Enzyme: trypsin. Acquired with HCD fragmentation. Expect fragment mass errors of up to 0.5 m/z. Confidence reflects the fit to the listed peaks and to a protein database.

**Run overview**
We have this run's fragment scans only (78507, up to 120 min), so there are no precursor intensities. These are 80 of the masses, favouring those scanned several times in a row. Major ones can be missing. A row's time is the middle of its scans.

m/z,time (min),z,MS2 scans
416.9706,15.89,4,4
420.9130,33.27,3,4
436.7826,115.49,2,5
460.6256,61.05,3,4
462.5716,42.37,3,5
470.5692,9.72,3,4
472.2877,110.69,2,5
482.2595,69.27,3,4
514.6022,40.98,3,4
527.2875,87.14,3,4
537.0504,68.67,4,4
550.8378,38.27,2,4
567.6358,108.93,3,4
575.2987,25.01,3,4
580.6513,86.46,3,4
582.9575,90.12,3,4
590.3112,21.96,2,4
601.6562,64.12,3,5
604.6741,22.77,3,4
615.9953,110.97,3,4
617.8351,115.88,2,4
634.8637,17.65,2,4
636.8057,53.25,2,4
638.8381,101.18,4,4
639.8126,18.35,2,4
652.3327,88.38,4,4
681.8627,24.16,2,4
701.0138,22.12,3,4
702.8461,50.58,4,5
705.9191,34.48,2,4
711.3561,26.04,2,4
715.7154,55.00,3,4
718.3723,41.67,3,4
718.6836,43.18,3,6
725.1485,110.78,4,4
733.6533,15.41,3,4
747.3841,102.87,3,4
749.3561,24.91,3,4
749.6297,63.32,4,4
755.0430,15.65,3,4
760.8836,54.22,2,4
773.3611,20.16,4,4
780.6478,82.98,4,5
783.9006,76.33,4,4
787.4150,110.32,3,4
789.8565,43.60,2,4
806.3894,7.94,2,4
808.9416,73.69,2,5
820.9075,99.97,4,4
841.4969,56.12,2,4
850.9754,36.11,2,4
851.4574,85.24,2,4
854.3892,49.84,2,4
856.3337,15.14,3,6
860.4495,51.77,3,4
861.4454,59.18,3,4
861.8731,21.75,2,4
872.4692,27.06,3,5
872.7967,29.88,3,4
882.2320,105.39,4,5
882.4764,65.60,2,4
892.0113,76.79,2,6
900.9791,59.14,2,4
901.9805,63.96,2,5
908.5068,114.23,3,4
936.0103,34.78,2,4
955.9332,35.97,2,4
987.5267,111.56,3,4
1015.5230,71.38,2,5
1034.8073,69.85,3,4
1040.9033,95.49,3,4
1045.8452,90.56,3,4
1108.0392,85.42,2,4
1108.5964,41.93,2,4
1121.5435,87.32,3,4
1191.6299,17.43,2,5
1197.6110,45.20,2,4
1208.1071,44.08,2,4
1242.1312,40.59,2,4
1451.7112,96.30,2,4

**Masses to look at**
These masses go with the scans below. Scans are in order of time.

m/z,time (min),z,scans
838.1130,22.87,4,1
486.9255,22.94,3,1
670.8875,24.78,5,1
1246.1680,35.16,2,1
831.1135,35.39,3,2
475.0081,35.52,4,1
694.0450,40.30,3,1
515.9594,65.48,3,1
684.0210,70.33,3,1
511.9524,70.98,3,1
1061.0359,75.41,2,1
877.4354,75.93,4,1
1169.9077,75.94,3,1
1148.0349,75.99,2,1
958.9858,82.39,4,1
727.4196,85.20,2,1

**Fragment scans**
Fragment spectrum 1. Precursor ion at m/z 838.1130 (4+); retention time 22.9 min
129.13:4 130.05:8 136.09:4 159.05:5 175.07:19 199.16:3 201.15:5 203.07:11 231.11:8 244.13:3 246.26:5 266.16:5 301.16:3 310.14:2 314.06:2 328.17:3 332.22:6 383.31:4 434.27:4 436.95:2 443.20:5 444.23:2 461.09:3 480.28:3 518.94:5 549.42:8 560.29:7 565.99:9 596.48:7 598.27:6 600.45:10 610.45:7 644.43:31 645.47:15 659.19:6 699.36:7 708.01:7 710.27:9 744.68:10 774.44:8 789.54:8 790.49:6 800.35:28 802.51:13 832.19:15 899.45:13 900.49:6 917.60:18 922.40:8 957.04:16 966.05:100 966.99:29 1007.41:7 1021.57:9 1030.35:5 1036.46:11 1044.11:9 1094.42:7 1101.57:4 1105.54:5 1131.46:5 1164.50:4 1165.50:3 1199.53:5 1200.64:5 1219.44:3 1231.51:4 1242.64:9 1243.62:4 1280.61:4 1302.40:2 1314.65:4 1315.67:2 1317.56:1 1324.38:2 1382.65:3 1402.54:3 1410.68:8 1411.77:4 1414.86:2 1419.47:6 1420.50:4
Identified fragments:
175.07 → y1 +R
246.26 → y2 +A
383.31 → y3 +H
598.27 → y5 +SQ
699.36 → y6 +T
800.35 → y7 +T
899.45 → y8 +V
1036.46 → y9 +H
1199.53 → y10 +Y
600.45 → y10++
1314.65 → y11 +D
744.68 → y13++ +SS
802.51 → y14++ +D
917.60 → y16++ +TE
966.05 → y17++ +P
644.43 → y17+++
1030.35 → y18++ +E
203.07 → b2 +MA
332.22 → b3 +E
461.09 → b4 +E
1105.54 → b9
1219.44 → b10 +N
1419.47 → b12 +AE
710.27 → b12++
957.04 → y17-H2O++
1021.57 → y18-H2O++
314.06 → b3-H2O
443.20 → b4-H2O
1402.54 → b12-NH3
922.40 → b16-H2O++
136.09 → immonium Y
159.05 → immonium W
900.49 → y8 iso1
1315.67 → y11 iso1
1420.50 → b12 iso1
Shortlist:
1) MAEENKWTDNAEPTEDSSDYHVTTSQHAR: very high

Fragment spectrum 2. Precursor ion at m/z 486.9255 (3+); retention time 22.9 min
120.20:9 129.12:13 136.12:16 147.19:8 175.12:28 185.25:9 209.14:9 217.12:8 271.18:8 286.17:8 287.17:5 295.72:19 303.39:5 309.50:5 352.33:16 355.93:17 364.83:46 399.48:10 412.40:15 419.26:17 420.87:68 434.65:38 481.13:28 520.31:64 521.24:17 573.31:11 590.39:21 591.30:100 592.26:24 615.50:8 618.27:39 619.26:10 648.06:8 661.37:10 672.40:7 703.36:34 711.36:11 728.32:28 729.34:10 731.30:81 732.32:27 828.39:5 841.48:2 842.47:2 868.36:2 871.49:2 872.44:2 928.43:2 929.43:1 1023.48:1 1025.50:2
Identified fragments:
175.12 → y1 +R
419.26 → y3 +ML
520.31 → y4 +T
591.30 → y5 +A
728.32 → y6 +H
364.83 → y6++
841.48 → y7 +L
618.27 → b5
309.50 → b5++
731.30 → b6 +L
868.36 → b7 +H
434.65 → b7++
271.18 → y2-NH3
573.31 → y5-H2O
711.36 → y6-NH3
355.93 → y6-H2O++
412.40 → y7-H2O++
481.13 → prec-H2O+++
521.24 → y4 iso1
592.26 → y5 iso1
619.26 → b5 iso1
729.34 → y6 iso1
732.32 → b6 iso1
Shortlist:
1) FDRQALHATMLR: very high

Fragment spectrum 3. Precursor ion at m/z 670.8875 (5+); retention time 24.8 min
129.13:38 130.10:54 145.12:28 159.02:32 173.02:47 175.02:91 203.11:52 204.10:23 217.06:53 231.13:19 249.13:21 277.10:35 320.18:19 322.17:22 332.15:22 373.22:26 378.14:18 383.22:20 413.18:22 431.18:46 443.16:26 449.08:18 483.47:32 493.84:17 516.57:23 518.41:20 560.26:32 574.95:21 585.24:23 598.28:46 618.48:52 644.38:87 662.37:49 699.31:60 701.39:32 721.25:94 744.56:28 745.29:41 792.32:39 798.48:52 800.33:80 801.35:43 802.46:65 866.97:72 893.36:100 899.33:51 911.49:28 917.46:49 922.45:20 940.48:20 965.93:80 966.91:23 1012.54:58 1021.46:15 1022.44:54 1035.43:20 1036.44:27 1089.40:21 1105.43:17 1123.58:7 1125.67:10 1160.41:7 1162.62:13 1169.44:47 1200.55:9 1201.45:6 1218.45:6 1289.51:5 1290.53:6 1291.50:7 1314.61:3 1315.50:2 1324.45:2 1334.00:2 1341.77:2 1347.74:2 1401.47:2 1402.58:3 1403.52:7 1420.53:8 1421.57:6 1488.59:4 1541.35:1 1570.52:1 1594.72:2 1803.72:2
Compared with scan 1, this peptide measures about 0.98 Da heavier. Recurring here: scan 1's y7, y8, y9, y11, y14++, y16++, y17++ and y17+++.
Identified fragments:
383.22 → y3 +HAR
598.28 → y5 +SQ
699.31 → y6 +T
800.33 → y7 +T
899.33 → y8 +V
1036.44 → y9 +H
1314.61 → y11 +DY
701.39 → y12++ +S
1488.59 → y13 +S
802.46 → y14++ +D
866.97 → y15++ +E
917.46 → y16++ +T
965.93 → y17++ +P
644.38 → y17+++
1123.58 → y20++ +N(+0.98)AE
203.11 → b2 +MA
332.15 → b3 +E
231.13 → b4++ +E
1105.43 → b9
1291.50 → b11 +N(+0.98)A
1021.46 → y18-H2O++
443.16 → b4-H2O
1402.58 → b12-H2O
1403.52 → b12-NH3
175.02 → y1 or a2
1420.53 → b12 or b25++
159.02 → immonium W
801.35 → y7 iso1
1315.50 → y11 iso1
Shortlist:
1) MAEENKWTDN(+0.98)AEPTEDSSDYHVTTSQHAR: high

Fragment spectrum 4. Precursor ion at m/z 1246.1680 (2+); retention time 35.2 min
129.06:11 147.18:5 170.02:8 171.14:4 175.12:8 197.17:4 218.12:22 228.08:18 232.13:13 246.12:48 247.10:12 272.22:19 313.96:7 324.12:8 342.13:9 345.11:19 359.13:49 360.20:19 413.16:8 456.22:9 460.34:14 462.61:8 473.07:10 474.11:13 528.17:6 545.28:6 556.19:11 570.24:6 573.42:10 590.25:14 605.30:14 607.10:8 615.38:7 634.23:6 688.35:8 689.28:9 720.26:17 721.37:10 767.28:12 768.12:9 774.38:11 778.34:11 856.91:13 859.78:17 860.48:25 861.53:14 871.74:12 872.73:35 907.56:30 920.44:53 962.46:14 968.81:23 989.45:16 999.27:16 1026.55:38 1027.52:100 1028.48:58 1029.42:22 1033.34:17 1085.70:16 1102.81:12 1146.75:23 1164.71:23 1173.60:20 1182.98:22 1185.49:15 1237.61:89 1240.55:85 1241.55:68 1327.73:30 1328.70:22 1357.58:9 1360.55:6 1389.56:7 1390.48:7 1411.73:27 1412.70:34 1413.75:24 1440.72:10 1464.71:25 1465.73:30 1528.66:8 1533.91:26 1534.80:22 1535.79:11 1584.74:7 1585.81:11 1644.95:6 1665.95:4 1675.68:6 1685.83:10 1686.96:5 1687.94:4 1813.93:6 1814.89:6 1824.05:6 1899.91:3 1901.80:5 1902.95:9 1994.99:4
Identified fragments:
147.18 → y1 +K
774.38 → y7
989.45 → y9 +QS
1102.81 → y10 +I
1327.73 → y12 +PQ
1440.72 → y13 +L
1584.74 → y15 +GS
1685.83 → y16 +T
968.81 → y18++ +LH
228.08 → b2 +VQ
556.19 → b5 +QAE
907.56 → b8 +LHT
1164.71 → b11 +GSL
1389.56 → b13 +PQ
859.78 → b16++ +IQS
129.06 → y1-H2O
1085.70 → y10-NH3
607.10 → y11-H2O++
1146.75 → b11-H2O
528.17 → a5
1033.34 → y19++ or b10-H2O
1237.61 → prec-H2O++
1328.70 → y12 iso1
1390.48 → b13 iso1
1686.96 → y16 iso1
Shortlist:
1) VQQAELHTGSLPQIQSTALRGEK: very high

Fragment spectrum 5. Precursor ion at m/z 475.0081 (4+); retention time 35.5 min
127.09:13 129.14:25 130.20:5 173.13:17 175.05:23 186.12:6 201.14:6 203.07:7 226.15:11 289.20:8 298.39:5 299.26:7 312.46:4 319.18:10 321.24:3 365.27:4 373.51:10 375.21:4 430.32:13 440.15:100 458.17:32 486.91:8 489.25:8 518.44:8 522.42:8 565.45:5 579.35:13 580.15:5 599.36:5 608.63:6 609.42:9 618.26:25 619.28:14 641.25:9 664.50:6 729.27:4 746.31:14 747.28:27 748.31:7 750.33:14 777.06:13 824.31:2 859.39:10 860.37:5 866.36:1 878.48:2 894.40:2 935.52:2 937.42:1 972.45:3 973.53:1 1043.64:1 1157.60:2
Identified fragments:
175.05 → y1 +R
289.20 → y2 +N
489.25 → y4 +AE
618.26 → y5 +E
746.31 → y6 +K
859.39 → y7 +L
430.32 → y7++
972.45 → y8 +L
486.91 → y8++
1043.64 → y9 +A
522.42 → y9++
1157.60 → y10 +N
579.35 → y10++
664.50 → y12++ +AV
777.06 → y14++ +PQ
518.44 → y14+++
599.36 → y16+++ +DK
173.13 → b3++ +TDK
641.25 → b6 +PQA
321.24 → b6++
729.27 → y6-NH3
860.37 → y7 iso1
973.53 → y8 iso1
Shortlist:
1) TDKPQAVNALLKEAENR: very high

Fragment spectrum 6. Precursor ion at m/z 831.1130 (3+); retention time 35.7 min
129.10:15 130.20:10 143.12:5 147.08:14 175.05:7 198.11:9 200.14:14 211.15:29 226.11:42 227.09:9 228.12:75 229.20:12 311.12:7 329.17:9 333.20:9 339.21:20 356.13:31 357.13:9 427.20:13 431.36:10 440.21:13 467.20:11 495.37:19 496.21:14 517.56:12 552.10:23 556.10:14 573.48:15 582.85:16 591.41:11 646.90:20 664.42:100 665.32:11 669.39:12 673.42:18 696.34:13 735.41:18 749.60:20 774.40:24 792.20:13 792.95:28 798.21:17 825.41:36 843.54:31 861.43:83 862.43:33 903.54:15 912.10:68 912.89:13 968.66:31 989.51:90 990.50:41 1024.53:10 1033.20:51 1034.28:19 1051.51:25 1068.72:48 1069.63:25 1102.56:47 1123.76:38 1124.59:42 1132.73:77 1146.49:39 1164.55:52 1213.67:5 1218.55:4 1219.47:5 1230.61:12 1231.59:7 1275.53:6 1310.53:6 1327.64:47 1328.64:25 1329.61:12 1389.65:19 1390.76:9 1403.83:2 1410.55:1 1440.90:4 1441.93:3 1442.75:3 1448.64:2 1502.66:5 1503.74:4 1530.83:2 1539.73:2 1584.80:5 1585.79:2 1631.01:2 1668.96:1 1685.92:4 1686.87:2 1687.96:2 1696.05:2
The same neutral mass as scan 4, at another charge and at about the same time. The peaks in common include that scan's y7, y9, y10, y12, y13, y15, y16 and y18++.
Identified fragments:
147.08 → y1 +K
333.20 → y3 +GE
673.42 → y6 +ALR
774.40 → y7 +T
861.43 → y8 +S
431.36 → y8++
989.51 → y9 +Q
495.37 → y9++
1102.56 → y10 +I
1230.61 → y11 +Q
1327.64 → y12 +P
664.42 → y12++
1440.90 → y13 +L
1584.80 → y15 +GS
792.95 → y15++
1685.92 → y16 +T
843.54 → y16++
912.10 → y17++ +H
968.66 → y18++ +L
1033.20 → y19++ +E
1068.72 → y20++ +A
1132.73 → y21++ +Q
798.21 → y22+++ +Q
228.12 → b2 +VQ
356.13 → b3 +Q
427.20 → b4 +A
556.10 → b5 +E
669.39 → b6 +L
1051.51 → b10
1164.55 → b11 +L
582.85 → b11++
1389.65 → b13 +PQ
1502.66 → b14 +I
1631.01 → b15 +Q
129.10 → y1-H2O
1213.67 → y11-NH3
211.15 → b2-NH3
339.21 → b3-NH3
200.14 → a2
1024.53 → y19-NH3++ or y19-H2O++
825.41 → prec-H2O+++
357.13 → b3 iso1
862.43 → y8 iso1
990.50 → y9 iso1
1231.59 → y11 iso1
1328.64 → y12 iso1
1390.76 → b13 iso1
1441.93 → y13 iso1
1503.74 → b14 iso1
1585.79 → y15 iso1
1686.87 → y16 iso1
Shortlist:
1) VQQAELHTGSLPQIQSTALRGEK: very high

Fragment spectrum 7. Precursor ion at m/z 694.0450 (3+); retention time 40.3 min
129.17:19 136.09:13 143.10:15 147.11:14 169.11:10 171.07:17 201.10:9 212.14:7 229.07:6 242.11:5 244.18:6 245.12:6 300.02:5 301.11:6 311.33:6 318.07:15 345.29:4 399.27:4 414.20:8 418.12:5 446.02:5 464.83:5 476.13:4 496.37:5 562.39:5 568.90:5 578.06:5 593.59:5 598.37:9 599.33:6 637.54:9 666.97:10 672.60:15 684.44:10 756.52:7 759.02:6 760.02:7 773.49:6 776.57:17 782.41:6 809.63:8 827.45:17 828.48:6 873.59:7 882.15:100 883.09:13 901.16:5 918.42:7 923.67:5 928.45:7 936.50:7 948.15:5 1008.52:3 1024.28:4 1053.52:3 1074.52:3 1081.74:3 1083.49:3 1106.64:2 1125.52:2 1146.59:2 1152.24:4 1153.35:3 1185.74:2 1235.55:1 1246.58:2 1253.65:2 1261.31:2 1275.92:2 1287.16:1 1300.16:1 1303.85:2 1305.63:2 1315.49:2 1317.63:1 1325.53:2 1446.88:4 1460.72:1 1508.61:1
Identified fragments:
147.11 → y1 +K
827.45 → y8
414.20 → y8++
928.45 → y9 +T
464.83 → y9++
1185.74 → y12 +GTV
776.57 → y15++ +PK(+42.01)V
882.15 → y17++ +PN
637.54 → y18+++ +M(+15.99)
171.07 → b2 +GL
318.07 → b3 +M(+15.99)
1053.52 → b10
1253.65 → b12 +VT
782.41 → b15++ +PNV
129.17 → y1-H2O
229.07 → y2-NH3
666.97 → b13-H2O++
773.49 → b15-H2O++
143.10 → a2
828.48 → y8 iso1
Shortlist:
1) GLM(+15.99)PNPK(+42.01)VGTVTPNVAEAVK: moderate

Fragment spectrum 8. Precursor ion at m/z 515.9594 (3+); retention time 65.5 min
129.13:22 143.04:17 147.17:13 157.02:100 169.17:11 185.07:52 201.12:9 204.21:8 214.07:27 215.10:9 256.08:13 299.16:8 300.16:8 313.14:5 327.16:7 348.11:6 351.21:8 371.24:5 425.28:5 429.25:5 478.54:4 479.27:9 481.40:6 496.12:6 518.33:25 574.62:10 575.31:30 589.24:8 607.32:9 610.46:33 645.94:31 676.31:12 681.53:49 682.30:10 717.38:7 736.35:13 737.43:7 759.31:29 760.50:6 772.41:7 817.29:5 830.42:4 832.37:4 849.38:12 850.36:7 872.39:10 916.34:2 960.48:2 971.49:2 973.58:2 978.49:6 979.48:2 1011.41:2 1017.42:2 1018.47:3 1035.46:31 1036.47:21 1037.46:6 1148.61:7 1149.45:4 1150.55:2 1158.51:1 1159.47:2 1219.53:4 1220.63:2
Identified fragments:
147.17 → y1 +K
204.21 → y2 +G
351.21 → y3 +F
479.27 → y4 +Q
607.32 → y5 +K
736.35 → y6 +E
849.38 → y7 +I
425.28 → y7++
978.49 → y8 +Q(+0.98)
1035.46 → y9 +G
518.33 → y9++
1148.61 → y10 +L
575.31 → y10++
1219.53 → y11 +A
610.46 → y11++
645.94 → y12++ +A
681.53 → y13++ +A
185.07 → b2 +AL
256.08 → b3 +A
327.16 → b4 +A
832.37 → y7-NH3
960.48 → y8-H2O
1018.47 → y9-NH3
157.02 → a2
299.16 → a4
737.43 → y6 iso1
850.36 → y7 iso1
979.48 → y8 iso1
1036.47 → y9 iso1
1149.45 → y10 iso1
1220.63 → y11 iso1
Shortlist:
1) ALAAALGQ(+0.98)IEKQFGK: very high

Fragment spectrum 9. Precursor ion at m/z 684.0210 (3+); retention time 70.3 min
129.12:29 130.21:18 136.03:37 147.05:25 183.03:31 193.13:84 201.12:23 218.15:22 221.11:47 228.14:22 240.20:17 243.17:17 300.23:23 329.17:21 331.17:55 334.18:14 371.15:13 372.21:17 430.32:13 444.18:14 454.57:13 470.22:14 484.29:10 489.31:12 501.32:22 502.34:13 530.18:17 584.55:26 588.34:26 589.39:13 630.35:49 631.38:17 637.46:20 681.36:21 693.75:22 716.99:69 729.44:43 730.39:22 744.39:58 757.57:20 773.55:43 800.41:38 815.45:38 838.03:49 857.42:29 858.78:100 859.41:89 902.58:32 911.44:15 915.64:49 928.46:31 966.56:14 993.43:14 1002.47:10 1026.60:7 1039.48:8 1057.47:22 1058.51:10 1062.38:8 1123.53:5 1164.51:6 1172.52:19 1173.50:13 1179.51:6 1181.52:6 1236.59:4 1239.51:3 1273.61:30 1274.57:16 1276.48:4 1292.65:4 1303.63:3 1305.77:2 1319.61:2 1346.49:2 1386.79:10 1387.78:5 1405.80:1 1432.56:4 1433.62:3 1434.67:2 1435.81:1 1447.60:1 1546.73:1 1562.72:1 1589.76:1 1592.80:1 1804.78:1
Identified fragments:
147.05 → y1 +K
218.15 → y2 +A
489.31 → y4 +DR
588.34 → y5 +V
744.39 → y7 +GV
857.42 → y8 +I
928.46 → y9 +A
1057.47 → y10 +E
1172.52 → y11 +D
1273.61 → y12 +T
637.46 → y12++
1386.79 → y13 +L
693.75 → y13++
815.45 → y15++ +DQ
858.78 → y16++ +S
915.64 → y17++ +I
221.11 → b2 +GY
334.18 → b3 +I
993.43 → b9
129.12 → y1-H2O
201.12 → y2-NH3
911.44 → y9-NH3
1346.49 → b13-NH3
193.13 → a2
136.03 → immonium Y
589.39 → y5 iso1
1058.51 → y10 iso1
1173.50 → y11 iso1
1274.57 → y12 iso1
1387.78 → y13 iso1
Shortlist:
1) GYISDQLTDEAIGVVDRAK: very high

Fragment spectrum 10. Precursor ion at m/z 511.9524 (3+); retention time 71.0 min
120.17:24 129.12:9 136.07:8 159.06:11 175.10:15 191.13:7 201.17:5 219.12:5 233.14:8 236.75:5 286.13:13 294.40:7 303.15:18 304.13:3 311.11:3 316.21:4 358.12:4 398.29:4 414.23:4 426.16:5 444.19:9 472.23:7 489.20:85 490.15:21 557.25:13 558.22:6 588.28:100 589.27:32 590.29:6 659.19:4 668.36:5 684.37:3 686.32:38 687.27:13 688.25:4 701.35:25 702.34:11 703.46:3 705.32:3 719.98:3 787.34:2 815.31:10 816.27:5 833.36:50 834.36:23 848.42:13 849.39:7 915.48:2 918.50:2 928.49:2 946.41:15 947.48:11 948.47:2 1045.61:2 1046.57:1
Identified fragments:
175.10 → y1 +R
303.15 → y2 +Q
489.20 → y3 +W
588.28 → y4 +V
701.35 → y5 +I
848.42 → y6 +F
444.19 → b4
557.25 → b5 +L
686.32 → b6 +E
833.36 → b7 +F
946.41 → b8 +I
1045.61 → b9 +V
286.13 → y2-NH3
472.23 → y3-NH3
684.37 → y5-NH3
311.11 → b3-H2O
426.16 → b4-H2O
668.36 → b6-H2O
815.31 → b7-H2O
928.49 → b8-H2O
120.17 → immonium F
159.06 → immonium W
490.15 → y3 iso1
558.22 → b5 iso1
589.27 → y4 iso1
687.27 → b6 iso1
702.34 → y5 iso1
816.27 → b7-H2O iso1
834.36 → b7 iso1
849.39 → y6 iso1
947.48 → b8 iso1
1046.57 → b9 iso1
Shortlist:
1) KSIDLEFIVWQR: very high

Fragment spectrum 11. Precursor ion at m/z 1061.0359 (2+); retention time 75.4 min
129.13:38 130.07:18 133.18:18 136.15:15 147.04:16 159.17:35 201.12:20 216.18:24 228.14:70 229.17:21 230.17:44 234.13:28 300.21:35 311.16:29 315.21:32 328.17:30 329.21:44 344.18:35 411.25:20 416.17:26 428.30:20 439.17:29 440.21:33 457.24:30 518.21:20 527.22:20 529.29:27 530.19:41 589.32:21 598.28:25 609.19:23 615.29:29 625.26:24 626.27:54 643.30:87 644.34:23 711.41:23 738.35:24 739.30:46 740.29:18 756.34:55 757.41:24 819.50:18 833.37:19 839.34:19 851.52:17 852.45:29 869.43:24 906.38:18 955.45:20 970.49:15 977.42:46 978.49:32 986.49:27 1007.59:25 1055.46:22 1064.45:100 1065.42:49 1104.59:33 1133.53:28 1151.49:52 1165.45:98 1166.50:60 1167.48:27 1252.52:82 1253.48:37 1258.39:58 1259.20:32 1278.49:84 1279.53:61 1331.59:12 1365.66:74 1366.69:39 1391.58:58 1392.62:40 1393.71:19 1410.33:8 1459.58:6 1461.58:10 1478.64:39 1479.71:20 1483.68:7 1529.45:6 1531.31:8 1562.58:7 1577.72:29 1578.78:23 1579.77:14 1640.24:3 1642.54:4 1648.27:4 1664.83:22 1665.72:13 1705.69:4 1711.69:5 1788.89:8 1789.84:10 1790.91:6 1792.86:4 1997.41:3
Identified fragments:
234.13 → y2 +KS
906.38 → y8
1007.59 → y9 +T
1064.45 → y10 +G
1151.49 → y11 +S
1252.52 → y12 +T
1365.66 → y13 +L
1478.64 → y14 +L
1664.83 → y15 +W
833.37 → y15++
1792.86 → y16 +Q
228.14 → b2 +IN
329.21 → b3 +T
457.24 → b4 +Q
643.30 → b5 +W
756.34 → b6 +L
869.43 → b7 +L
970.49 → b8 +T
216.18 → y2-H2O
1133.53 → y11-H2O
1461.58 → y14-NH3
311.16 → b3-H2O
439.17 → b4-H2O
440.21 → b4-NH3
625.26 → b5-H2O
626.27 → b5-NH3
738.35 → b6-H2O
739.30 → b6-NH3
851.52 → b7-H2O
852.45 → b7-NH3
615.29 → a5
159.17 → immonium W
644.34 → b5 iso1
740.29 → b6-NH3 iso1
757.41 → b6 iso1
1065.42 → y10 iso1
1253.48 → y12 iso1
1366.69 → y13 iso1
1479.71 → y14 iso1
1665.72 → y15 iso1
Shortlist:
1) INTQWLLTSGTTEANAWKS: very high

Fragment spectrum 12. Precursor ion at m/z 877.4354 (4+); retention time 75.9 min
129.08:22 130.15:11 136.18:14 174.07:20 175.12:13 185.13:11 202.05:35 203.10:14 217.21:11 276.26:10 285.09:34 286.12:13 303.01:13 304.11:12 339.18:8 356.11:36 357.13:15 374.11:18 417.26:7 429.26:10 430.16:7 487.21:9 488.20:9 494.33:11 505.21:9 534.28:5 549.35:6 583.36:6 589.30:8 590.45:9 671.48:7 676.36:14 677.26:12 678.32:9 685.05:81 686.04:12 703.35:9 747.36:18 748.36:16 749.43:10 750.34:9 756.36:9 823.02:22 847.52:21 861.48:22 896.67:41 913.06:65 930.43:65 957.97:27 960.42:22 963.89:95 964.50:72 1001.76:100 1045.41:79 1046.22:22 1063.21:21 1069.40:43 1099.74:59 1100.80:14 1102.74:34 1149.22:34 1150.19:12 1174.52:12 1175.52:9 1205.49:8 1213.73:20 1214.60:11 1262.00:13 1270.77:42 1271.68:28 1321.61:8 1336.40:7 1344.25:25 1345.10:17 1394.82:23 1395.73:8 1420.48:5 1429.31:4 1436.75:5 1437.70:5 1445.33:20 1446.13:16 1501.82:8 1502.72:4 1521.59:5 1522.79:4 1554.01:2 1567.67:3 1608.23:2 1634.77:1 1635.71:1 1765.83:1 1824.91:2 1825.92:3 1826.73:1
Identified fragments:
276.26 → y2 +EK
494.33 → y4 +AF
685.05 → y11++
1824.91 → y15
913.06 → y15++
1149.22 → y19++
1213.73 → y20++ +E
1270.77 → y21++ +N
847.52 → y21+++
1344.25 → y22++ +F
896.67 → y22+++
1394.82 → y23++ +T
930.43 → y23+++
1445.33 → y24++ +T
963.89 → y24+++
1501.82 → y25++ +L
1001.76 → y25+++
1567.67 → y26++ +M
1045.41 → y26+++
1102.74 → y28+++ +TA
202.05 → b2 +NS
303.01 → b3 +T
374.11 → b4 +A
505.21 → b5 +M
129.08 → y1-H2O
185.13 → b2-NH3
285.09 → b3-H2O
356.11 → b4-H2O
487.21 → b5-H2O
488.20 → b5-NH3
174.07 → a2
1099.74 → y18++ or y9
136.18 → immonium Y
Shortlist:
1) NSTAMLTTFNEVNMKPIMDLRKQYGEAFEK: very high

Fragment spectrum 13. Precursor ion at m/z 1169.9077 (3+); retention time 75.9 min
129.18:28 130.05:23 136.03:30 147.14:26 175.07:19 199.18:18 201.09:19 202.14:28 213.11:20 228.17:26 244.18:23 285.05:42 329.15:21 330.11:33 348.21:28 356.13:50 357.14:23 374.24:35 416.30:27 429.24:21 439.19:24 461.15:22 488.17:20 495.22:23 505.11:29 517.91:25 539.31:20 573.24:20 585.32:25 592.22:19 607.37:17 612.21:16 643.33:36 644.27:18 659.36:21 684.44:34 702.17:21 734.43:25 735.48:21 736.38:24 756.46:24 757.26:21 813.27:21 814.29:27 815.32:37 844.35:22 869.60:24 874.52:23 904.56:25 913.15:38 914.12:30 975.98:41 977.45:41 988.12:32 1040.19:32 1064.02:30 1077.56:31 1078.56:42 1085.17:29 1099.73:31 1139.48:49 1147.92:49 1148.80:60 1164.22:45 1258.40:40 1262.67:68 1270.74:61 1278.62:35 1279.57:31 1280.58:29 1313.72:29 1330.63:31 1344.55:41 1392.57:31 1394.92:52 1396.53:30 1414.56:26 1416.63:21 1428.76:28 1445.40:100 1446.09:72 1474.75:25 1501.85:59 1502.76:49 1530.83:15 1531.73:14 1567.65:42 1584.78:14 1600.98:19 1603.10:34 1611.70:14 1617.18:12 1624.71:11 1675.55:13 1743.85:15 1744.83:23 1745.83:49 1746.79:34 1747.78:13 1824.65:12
Identified fragments:
147.14 → y1 +K
913.15 → y15++
977.45 → y16++ +K
1270.74 → y21++
1344.55 → y22++ +F
1394.92 → y23++ +T
1445.40 → y24++ +T
1501.85 → y25++ +L
1567.65 → y26++ +M
1603.10 → y27++ +A
202.14 → b2 +NS
374.24 → b4 +TA
505.11 → b5 +M
1414.56 → b24++
129.18 → y1-H2O
356.13 → b4-H2O
488.17 → b5-NH3
1099.73 → y18++ or y9
136.03 → immonium Y
Shortlist:
1) NSTAMLTTFNEVNMKPIMDLRKQYGEAFEK at M+1: moderate
2) NSTAMLTTFN(+0.98)EVNMKPIMDLRKQYGEAFEK: very low

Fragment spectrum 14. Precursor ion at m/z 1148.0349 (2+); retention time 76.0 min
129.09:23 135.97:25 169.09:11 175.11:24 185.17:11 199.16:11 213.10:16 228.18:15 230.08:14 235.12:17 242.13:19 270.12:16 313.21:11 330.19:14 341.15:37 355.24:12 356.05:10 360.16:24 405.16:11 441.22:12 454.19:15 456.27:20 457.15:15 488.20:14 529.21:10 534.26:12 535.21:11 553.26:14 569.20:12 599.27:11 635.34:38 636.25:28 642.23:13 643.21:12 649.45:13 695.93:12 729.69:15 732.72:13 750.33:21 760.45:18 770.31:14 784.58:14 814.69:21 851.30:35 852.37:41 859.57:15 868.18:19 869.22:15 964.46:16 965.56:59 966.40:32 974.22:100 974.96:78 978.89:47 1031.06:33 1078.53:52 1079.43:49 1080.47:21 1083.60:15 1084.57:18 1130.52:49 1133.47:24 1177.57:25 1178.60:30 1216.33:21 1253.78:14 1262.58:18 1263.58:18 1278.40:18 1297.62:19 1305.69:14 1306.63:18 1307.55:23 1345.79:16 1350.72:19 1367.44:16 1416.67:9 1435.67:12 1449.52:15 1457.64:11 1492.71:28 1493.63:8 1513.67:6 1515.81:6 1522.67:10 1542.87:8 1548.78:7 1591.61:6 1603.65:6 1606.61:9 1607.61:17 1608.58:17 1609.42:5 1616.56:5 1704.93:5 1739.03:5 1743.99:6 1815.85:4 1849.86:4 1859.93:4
Identified fragments:
175.11 → y1 +R
360.16 → y3 +GQ
488.20 → y4 +Q
635.34 → y5 +F
750.33 → y6 +D
851.30 → y7 +T
964.46 → y8 +L
1178.60 → y10 +VN(+0.98)
1306.63 → y11 +Q
1435.67 → y12 +E
1492.71 → y13 +G
1607.61 → y14 +D
974.22 → y17++ +PDQ
1031.06 → y18++ +L
235.12 → b2 +FS
965.56 → y17-H2O++
330.19 → b3-H2O
1416.67 → a13
1493.63 → y13 iso1
1608.58 → y14 iso1
Shortlist:
1) FSLPDQDGEQVN(+0.98)LTDFQGQR: low
2) FSLPDQDGEQ(+0.98)VNLTDFQGQR: very low

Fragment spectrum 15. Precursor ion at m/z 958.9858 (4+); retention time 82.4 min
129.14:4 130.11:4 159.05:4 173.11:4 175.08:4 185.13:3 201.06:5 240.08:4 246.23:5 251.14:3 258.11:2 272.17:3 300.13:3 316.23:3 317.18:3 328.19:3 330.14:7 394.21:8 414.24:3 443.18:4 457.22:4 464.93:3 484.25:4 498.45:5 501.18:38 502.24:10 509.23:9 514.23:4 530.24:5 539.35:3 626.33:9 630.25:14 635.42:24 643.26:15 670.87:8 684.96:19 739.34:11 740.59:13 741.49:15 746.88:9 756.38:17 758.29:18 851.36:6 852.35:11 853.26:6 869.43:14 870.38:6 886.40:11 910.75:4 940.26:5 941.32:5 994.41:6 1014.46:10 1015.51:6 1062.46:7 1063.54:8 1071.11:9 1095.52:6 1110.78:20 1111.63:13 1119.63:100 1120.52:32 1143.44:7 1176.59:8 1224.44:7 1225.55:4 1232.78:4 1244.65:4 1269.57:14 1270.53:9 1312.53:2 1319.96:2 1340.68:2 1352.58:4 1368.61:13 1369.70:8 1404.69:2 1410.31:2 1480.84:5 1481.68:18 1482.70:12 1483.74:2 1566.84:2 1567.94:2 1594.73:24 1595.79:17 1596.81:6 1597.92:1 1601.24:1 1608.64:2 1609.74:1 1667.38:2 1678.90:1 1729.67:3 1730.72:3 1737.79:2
Identified fragments:
175.08 → y1 +R
246.23 → y2 +A
501.18 → y5 +PSA
251.14 → y5++
630.25 → y6 +E
758.29 → y7 +Q
886.40 → y8 +Q
1014.46 → y9 +Q
1143.44 → y10 +E
1244.65 → y11 +T
1071.11 → y19++
1119.63 → y20++ +P
746.88 → y20+++
1232.78 → y22++ +LI
201.06 → b2 +AE
330.14 → b3 +E
443.18 → b4 +L
514.23 → b5 +A
643.26 → b6 +E
1269.57 → b11
635.42 → b11++
1368.61 → b12 +V
684.96 → b12++
1481.68 → b13 +L
741.49 → b13++
1594.73 → b14 +I
994.41 → b18++
300.13 → y3-NH3
484.25 → y5-NH3
869.43 → y8-NH3
173.11 → a2
1566.84 → a14
159.05 → immonium W
502.24 → y5 iso1
870.38 → y8-NH3 iso1
1015.51 → y9 iso1
1270.53 → b11 iso1
1369.70 → b12 iso1
1482.70 → b13 iso1
1595.79 → b14 iso1
Shortlist:
1) AEELAEERILDVLIPPAKNN(+0.98)WGQTEQQQEPSAAR at M+1: low
2) AEELAEERILDVLIPPAKN(+0.98)NWGQTEQQQEPSAAR at M+1: very low
3) AEELAEERILDVLIPPAKNNWGQ(+0.98)TEQQQEPSAAR at M+1: very low

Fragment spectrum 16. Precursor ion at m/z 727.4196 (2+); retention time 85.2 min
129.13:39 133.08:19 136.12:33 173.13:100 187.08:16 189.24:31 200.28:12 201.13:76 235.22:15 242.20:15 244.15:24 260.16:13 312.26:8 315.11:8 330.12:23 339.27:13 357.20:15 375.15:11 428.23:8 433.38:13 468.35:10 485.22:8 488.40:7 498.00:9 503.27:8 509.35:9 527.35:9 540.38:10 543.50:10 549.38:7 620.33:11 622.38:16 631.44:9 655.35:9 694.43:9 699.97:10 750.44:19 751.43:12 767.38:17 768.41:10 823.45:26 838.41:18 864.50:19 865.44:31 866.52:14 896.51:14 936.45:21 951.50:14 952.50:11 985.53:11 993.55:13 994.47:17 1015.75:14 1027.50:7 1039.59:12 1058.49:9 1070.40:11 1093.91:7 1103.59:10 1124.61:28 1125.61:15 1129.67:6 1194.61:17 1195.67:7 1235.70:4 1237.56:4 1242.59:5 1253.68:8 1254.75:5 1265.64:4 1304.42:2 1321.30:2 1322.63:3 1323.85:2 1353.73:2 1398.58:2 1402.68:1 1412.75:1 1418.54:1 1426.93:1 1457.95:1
Identified fragments:
189.24 → y2 +GL
260.16 → y3 +A
375.15 → y4 +D
503.27 → y5 +Q
1027.50 → y10
1124.61 → y11 +P
1253.68 → y12 +E
201.13 → b2 +SI
330.12 → b3 +E
767.38 → b7
838.41 → b8 +A
951.50 → b9 +L
1194.61 → b11 +QD
1265.64 → b12 +A
1322.63 → b13 +G
357.20 → y4-H2O
485.22 → y5-H2O
896.51 → y9-H2O
1235.70 → y12-H2O
312.26 → b3-H2O
750.44 → b7-NH3
173.13 → a2
540.38 → b5 or b10++
751.43 → b7-NH3 iso1
1125.61 → y11 iso1
1195.67 → b11 iso1
1254.75 → y12 iso1
Shortlist:
1) SIEPLKVALQDAGL: very high

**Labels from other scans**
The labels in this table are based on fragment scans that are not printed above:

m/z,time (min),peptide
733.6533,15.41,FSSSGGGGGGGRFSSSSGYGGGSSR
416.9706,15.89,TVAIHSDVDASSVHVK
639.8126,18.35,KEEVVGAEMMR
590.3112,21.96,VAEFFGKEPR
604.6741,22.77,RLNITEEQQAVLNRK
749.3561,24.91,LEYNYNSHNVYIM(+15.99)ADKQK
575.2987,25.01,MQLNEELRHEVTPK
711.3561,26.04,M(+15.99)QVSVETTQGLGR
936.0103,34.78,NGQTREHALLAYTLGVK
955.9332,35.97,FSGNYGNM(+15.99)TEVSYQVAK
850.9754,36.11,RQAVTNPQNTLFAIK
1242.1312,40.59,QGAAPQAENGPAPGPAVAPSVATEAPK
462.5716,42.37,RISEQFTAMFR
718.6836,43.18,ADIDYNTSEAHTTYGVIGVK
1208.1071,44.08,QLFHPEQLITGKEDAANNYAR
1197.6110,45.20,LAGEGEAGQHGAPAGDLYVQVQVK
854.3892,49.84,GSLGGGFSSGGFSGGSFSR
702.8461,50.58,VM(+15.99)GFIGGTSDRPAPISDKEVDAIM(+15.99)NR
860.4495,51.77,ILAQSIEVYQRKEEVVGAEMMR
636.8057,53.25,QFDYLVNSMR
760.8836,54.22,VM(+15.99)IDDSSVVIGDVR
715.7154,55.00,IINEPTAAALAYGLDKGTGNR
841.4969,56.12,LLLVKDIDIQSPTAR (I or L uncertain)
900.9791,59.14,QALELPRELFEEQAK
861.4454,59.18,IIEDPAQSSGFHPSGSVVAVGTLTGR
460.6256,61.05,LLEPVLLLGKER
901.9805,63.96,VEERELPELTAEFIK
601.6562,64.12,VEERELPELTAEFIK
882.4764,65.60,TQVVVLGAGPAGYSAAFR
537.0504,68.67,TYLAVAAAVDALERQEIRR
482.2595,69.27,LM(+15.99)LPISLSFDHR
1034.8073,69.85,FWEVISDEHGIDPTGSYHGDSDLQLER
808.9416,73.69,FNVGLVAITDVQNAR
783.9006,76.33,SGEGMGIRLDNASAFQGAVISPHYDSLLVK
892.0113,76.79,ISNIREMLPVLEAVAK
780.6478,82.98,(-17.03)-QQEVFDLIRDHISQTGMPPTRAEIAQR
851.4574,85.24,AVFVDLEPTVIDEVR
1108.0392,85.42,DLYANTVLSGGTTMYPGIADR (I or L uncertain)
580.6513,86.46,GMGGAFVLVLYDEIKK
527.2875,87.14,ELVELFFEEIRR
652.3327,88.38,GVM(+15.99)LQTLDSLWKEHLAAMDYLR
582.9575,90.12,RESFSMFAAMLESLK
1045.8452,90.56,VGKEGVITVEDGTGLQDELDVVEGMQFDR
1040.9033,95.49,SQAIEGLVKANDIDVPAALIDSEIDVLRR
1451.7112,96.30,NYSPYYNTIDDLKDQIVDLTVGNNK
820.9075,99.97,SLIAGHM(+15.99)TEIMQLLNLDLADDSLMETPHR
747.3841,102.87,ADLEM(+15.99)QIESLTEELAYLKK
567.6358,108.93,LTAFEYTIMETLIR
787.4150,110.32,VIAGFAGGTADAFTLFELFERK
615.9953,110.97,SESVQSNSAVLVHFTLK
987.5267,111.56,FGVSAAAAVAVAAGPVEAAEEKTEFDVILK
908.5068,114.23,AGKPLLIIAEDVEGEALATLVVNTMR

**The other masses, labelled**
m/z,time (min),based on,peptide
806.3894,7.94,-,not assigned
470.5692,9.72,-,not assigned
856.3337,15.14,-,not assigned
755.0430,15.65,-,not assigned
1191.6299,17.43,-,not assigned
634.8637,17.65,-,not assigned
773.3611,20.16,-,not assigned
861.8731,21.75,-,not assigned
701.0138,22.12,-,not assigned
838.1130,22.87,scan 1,MAEENKWTDNAEPTEDSSDYHVTTSQHAR
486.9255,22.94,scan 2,FDRQALHATMLR
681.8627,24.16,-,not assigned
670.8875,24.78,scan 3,MAEENKWTDN(+0.98)AEPTEDSSDYHVTTSQHAR
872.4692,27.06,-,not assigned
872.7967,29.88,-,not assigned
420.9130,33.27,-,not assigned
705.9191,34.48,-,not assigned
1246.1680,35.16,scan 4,VQQAELHTGSLPQIQSTALRGEK
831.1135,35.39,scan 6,VQQAELHTGSLPQIQSTALRGEK
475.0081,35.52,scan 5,TDKPQAVNALLKEAENR
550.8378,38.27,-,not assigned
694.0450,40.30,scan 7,GLM(+15.99)PNPK(+42.01)VGTVTPNVAEAVK (uncertain)
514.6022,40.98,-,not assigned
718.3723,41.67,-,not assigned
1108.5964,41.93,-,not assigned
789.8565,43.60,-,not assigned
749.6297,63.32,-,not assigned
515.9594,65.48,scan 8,ALAAALGQ(+0.98)IEKQFGK
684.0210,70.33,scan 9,GYISDQLTDEAIGVVDRAK
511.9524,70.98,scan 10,KSIDLEFIVWQR
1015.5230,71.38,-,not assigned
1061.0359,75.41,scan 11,INTQWLLTSGTTEANAWKS
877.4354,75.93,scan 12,NSTAMLTTFNEVNMKPIMDLRKQYGEAFEK
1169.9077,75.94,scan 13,NSTAMLTTFNEVNMKPIMDLRKQYGEAFEK at M+1 (uncertain)
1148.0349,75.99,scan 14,FSLPDQDGEQVN(+0.98)LTDFQGQR (site uncertain)
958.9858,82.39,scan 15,AEELAEERILDVLIPPAKNN(+0.98)WGQTEQQQEPSAAR at M+1 (uncertain)
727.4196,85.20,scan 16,SIEPLKVALQDAGL
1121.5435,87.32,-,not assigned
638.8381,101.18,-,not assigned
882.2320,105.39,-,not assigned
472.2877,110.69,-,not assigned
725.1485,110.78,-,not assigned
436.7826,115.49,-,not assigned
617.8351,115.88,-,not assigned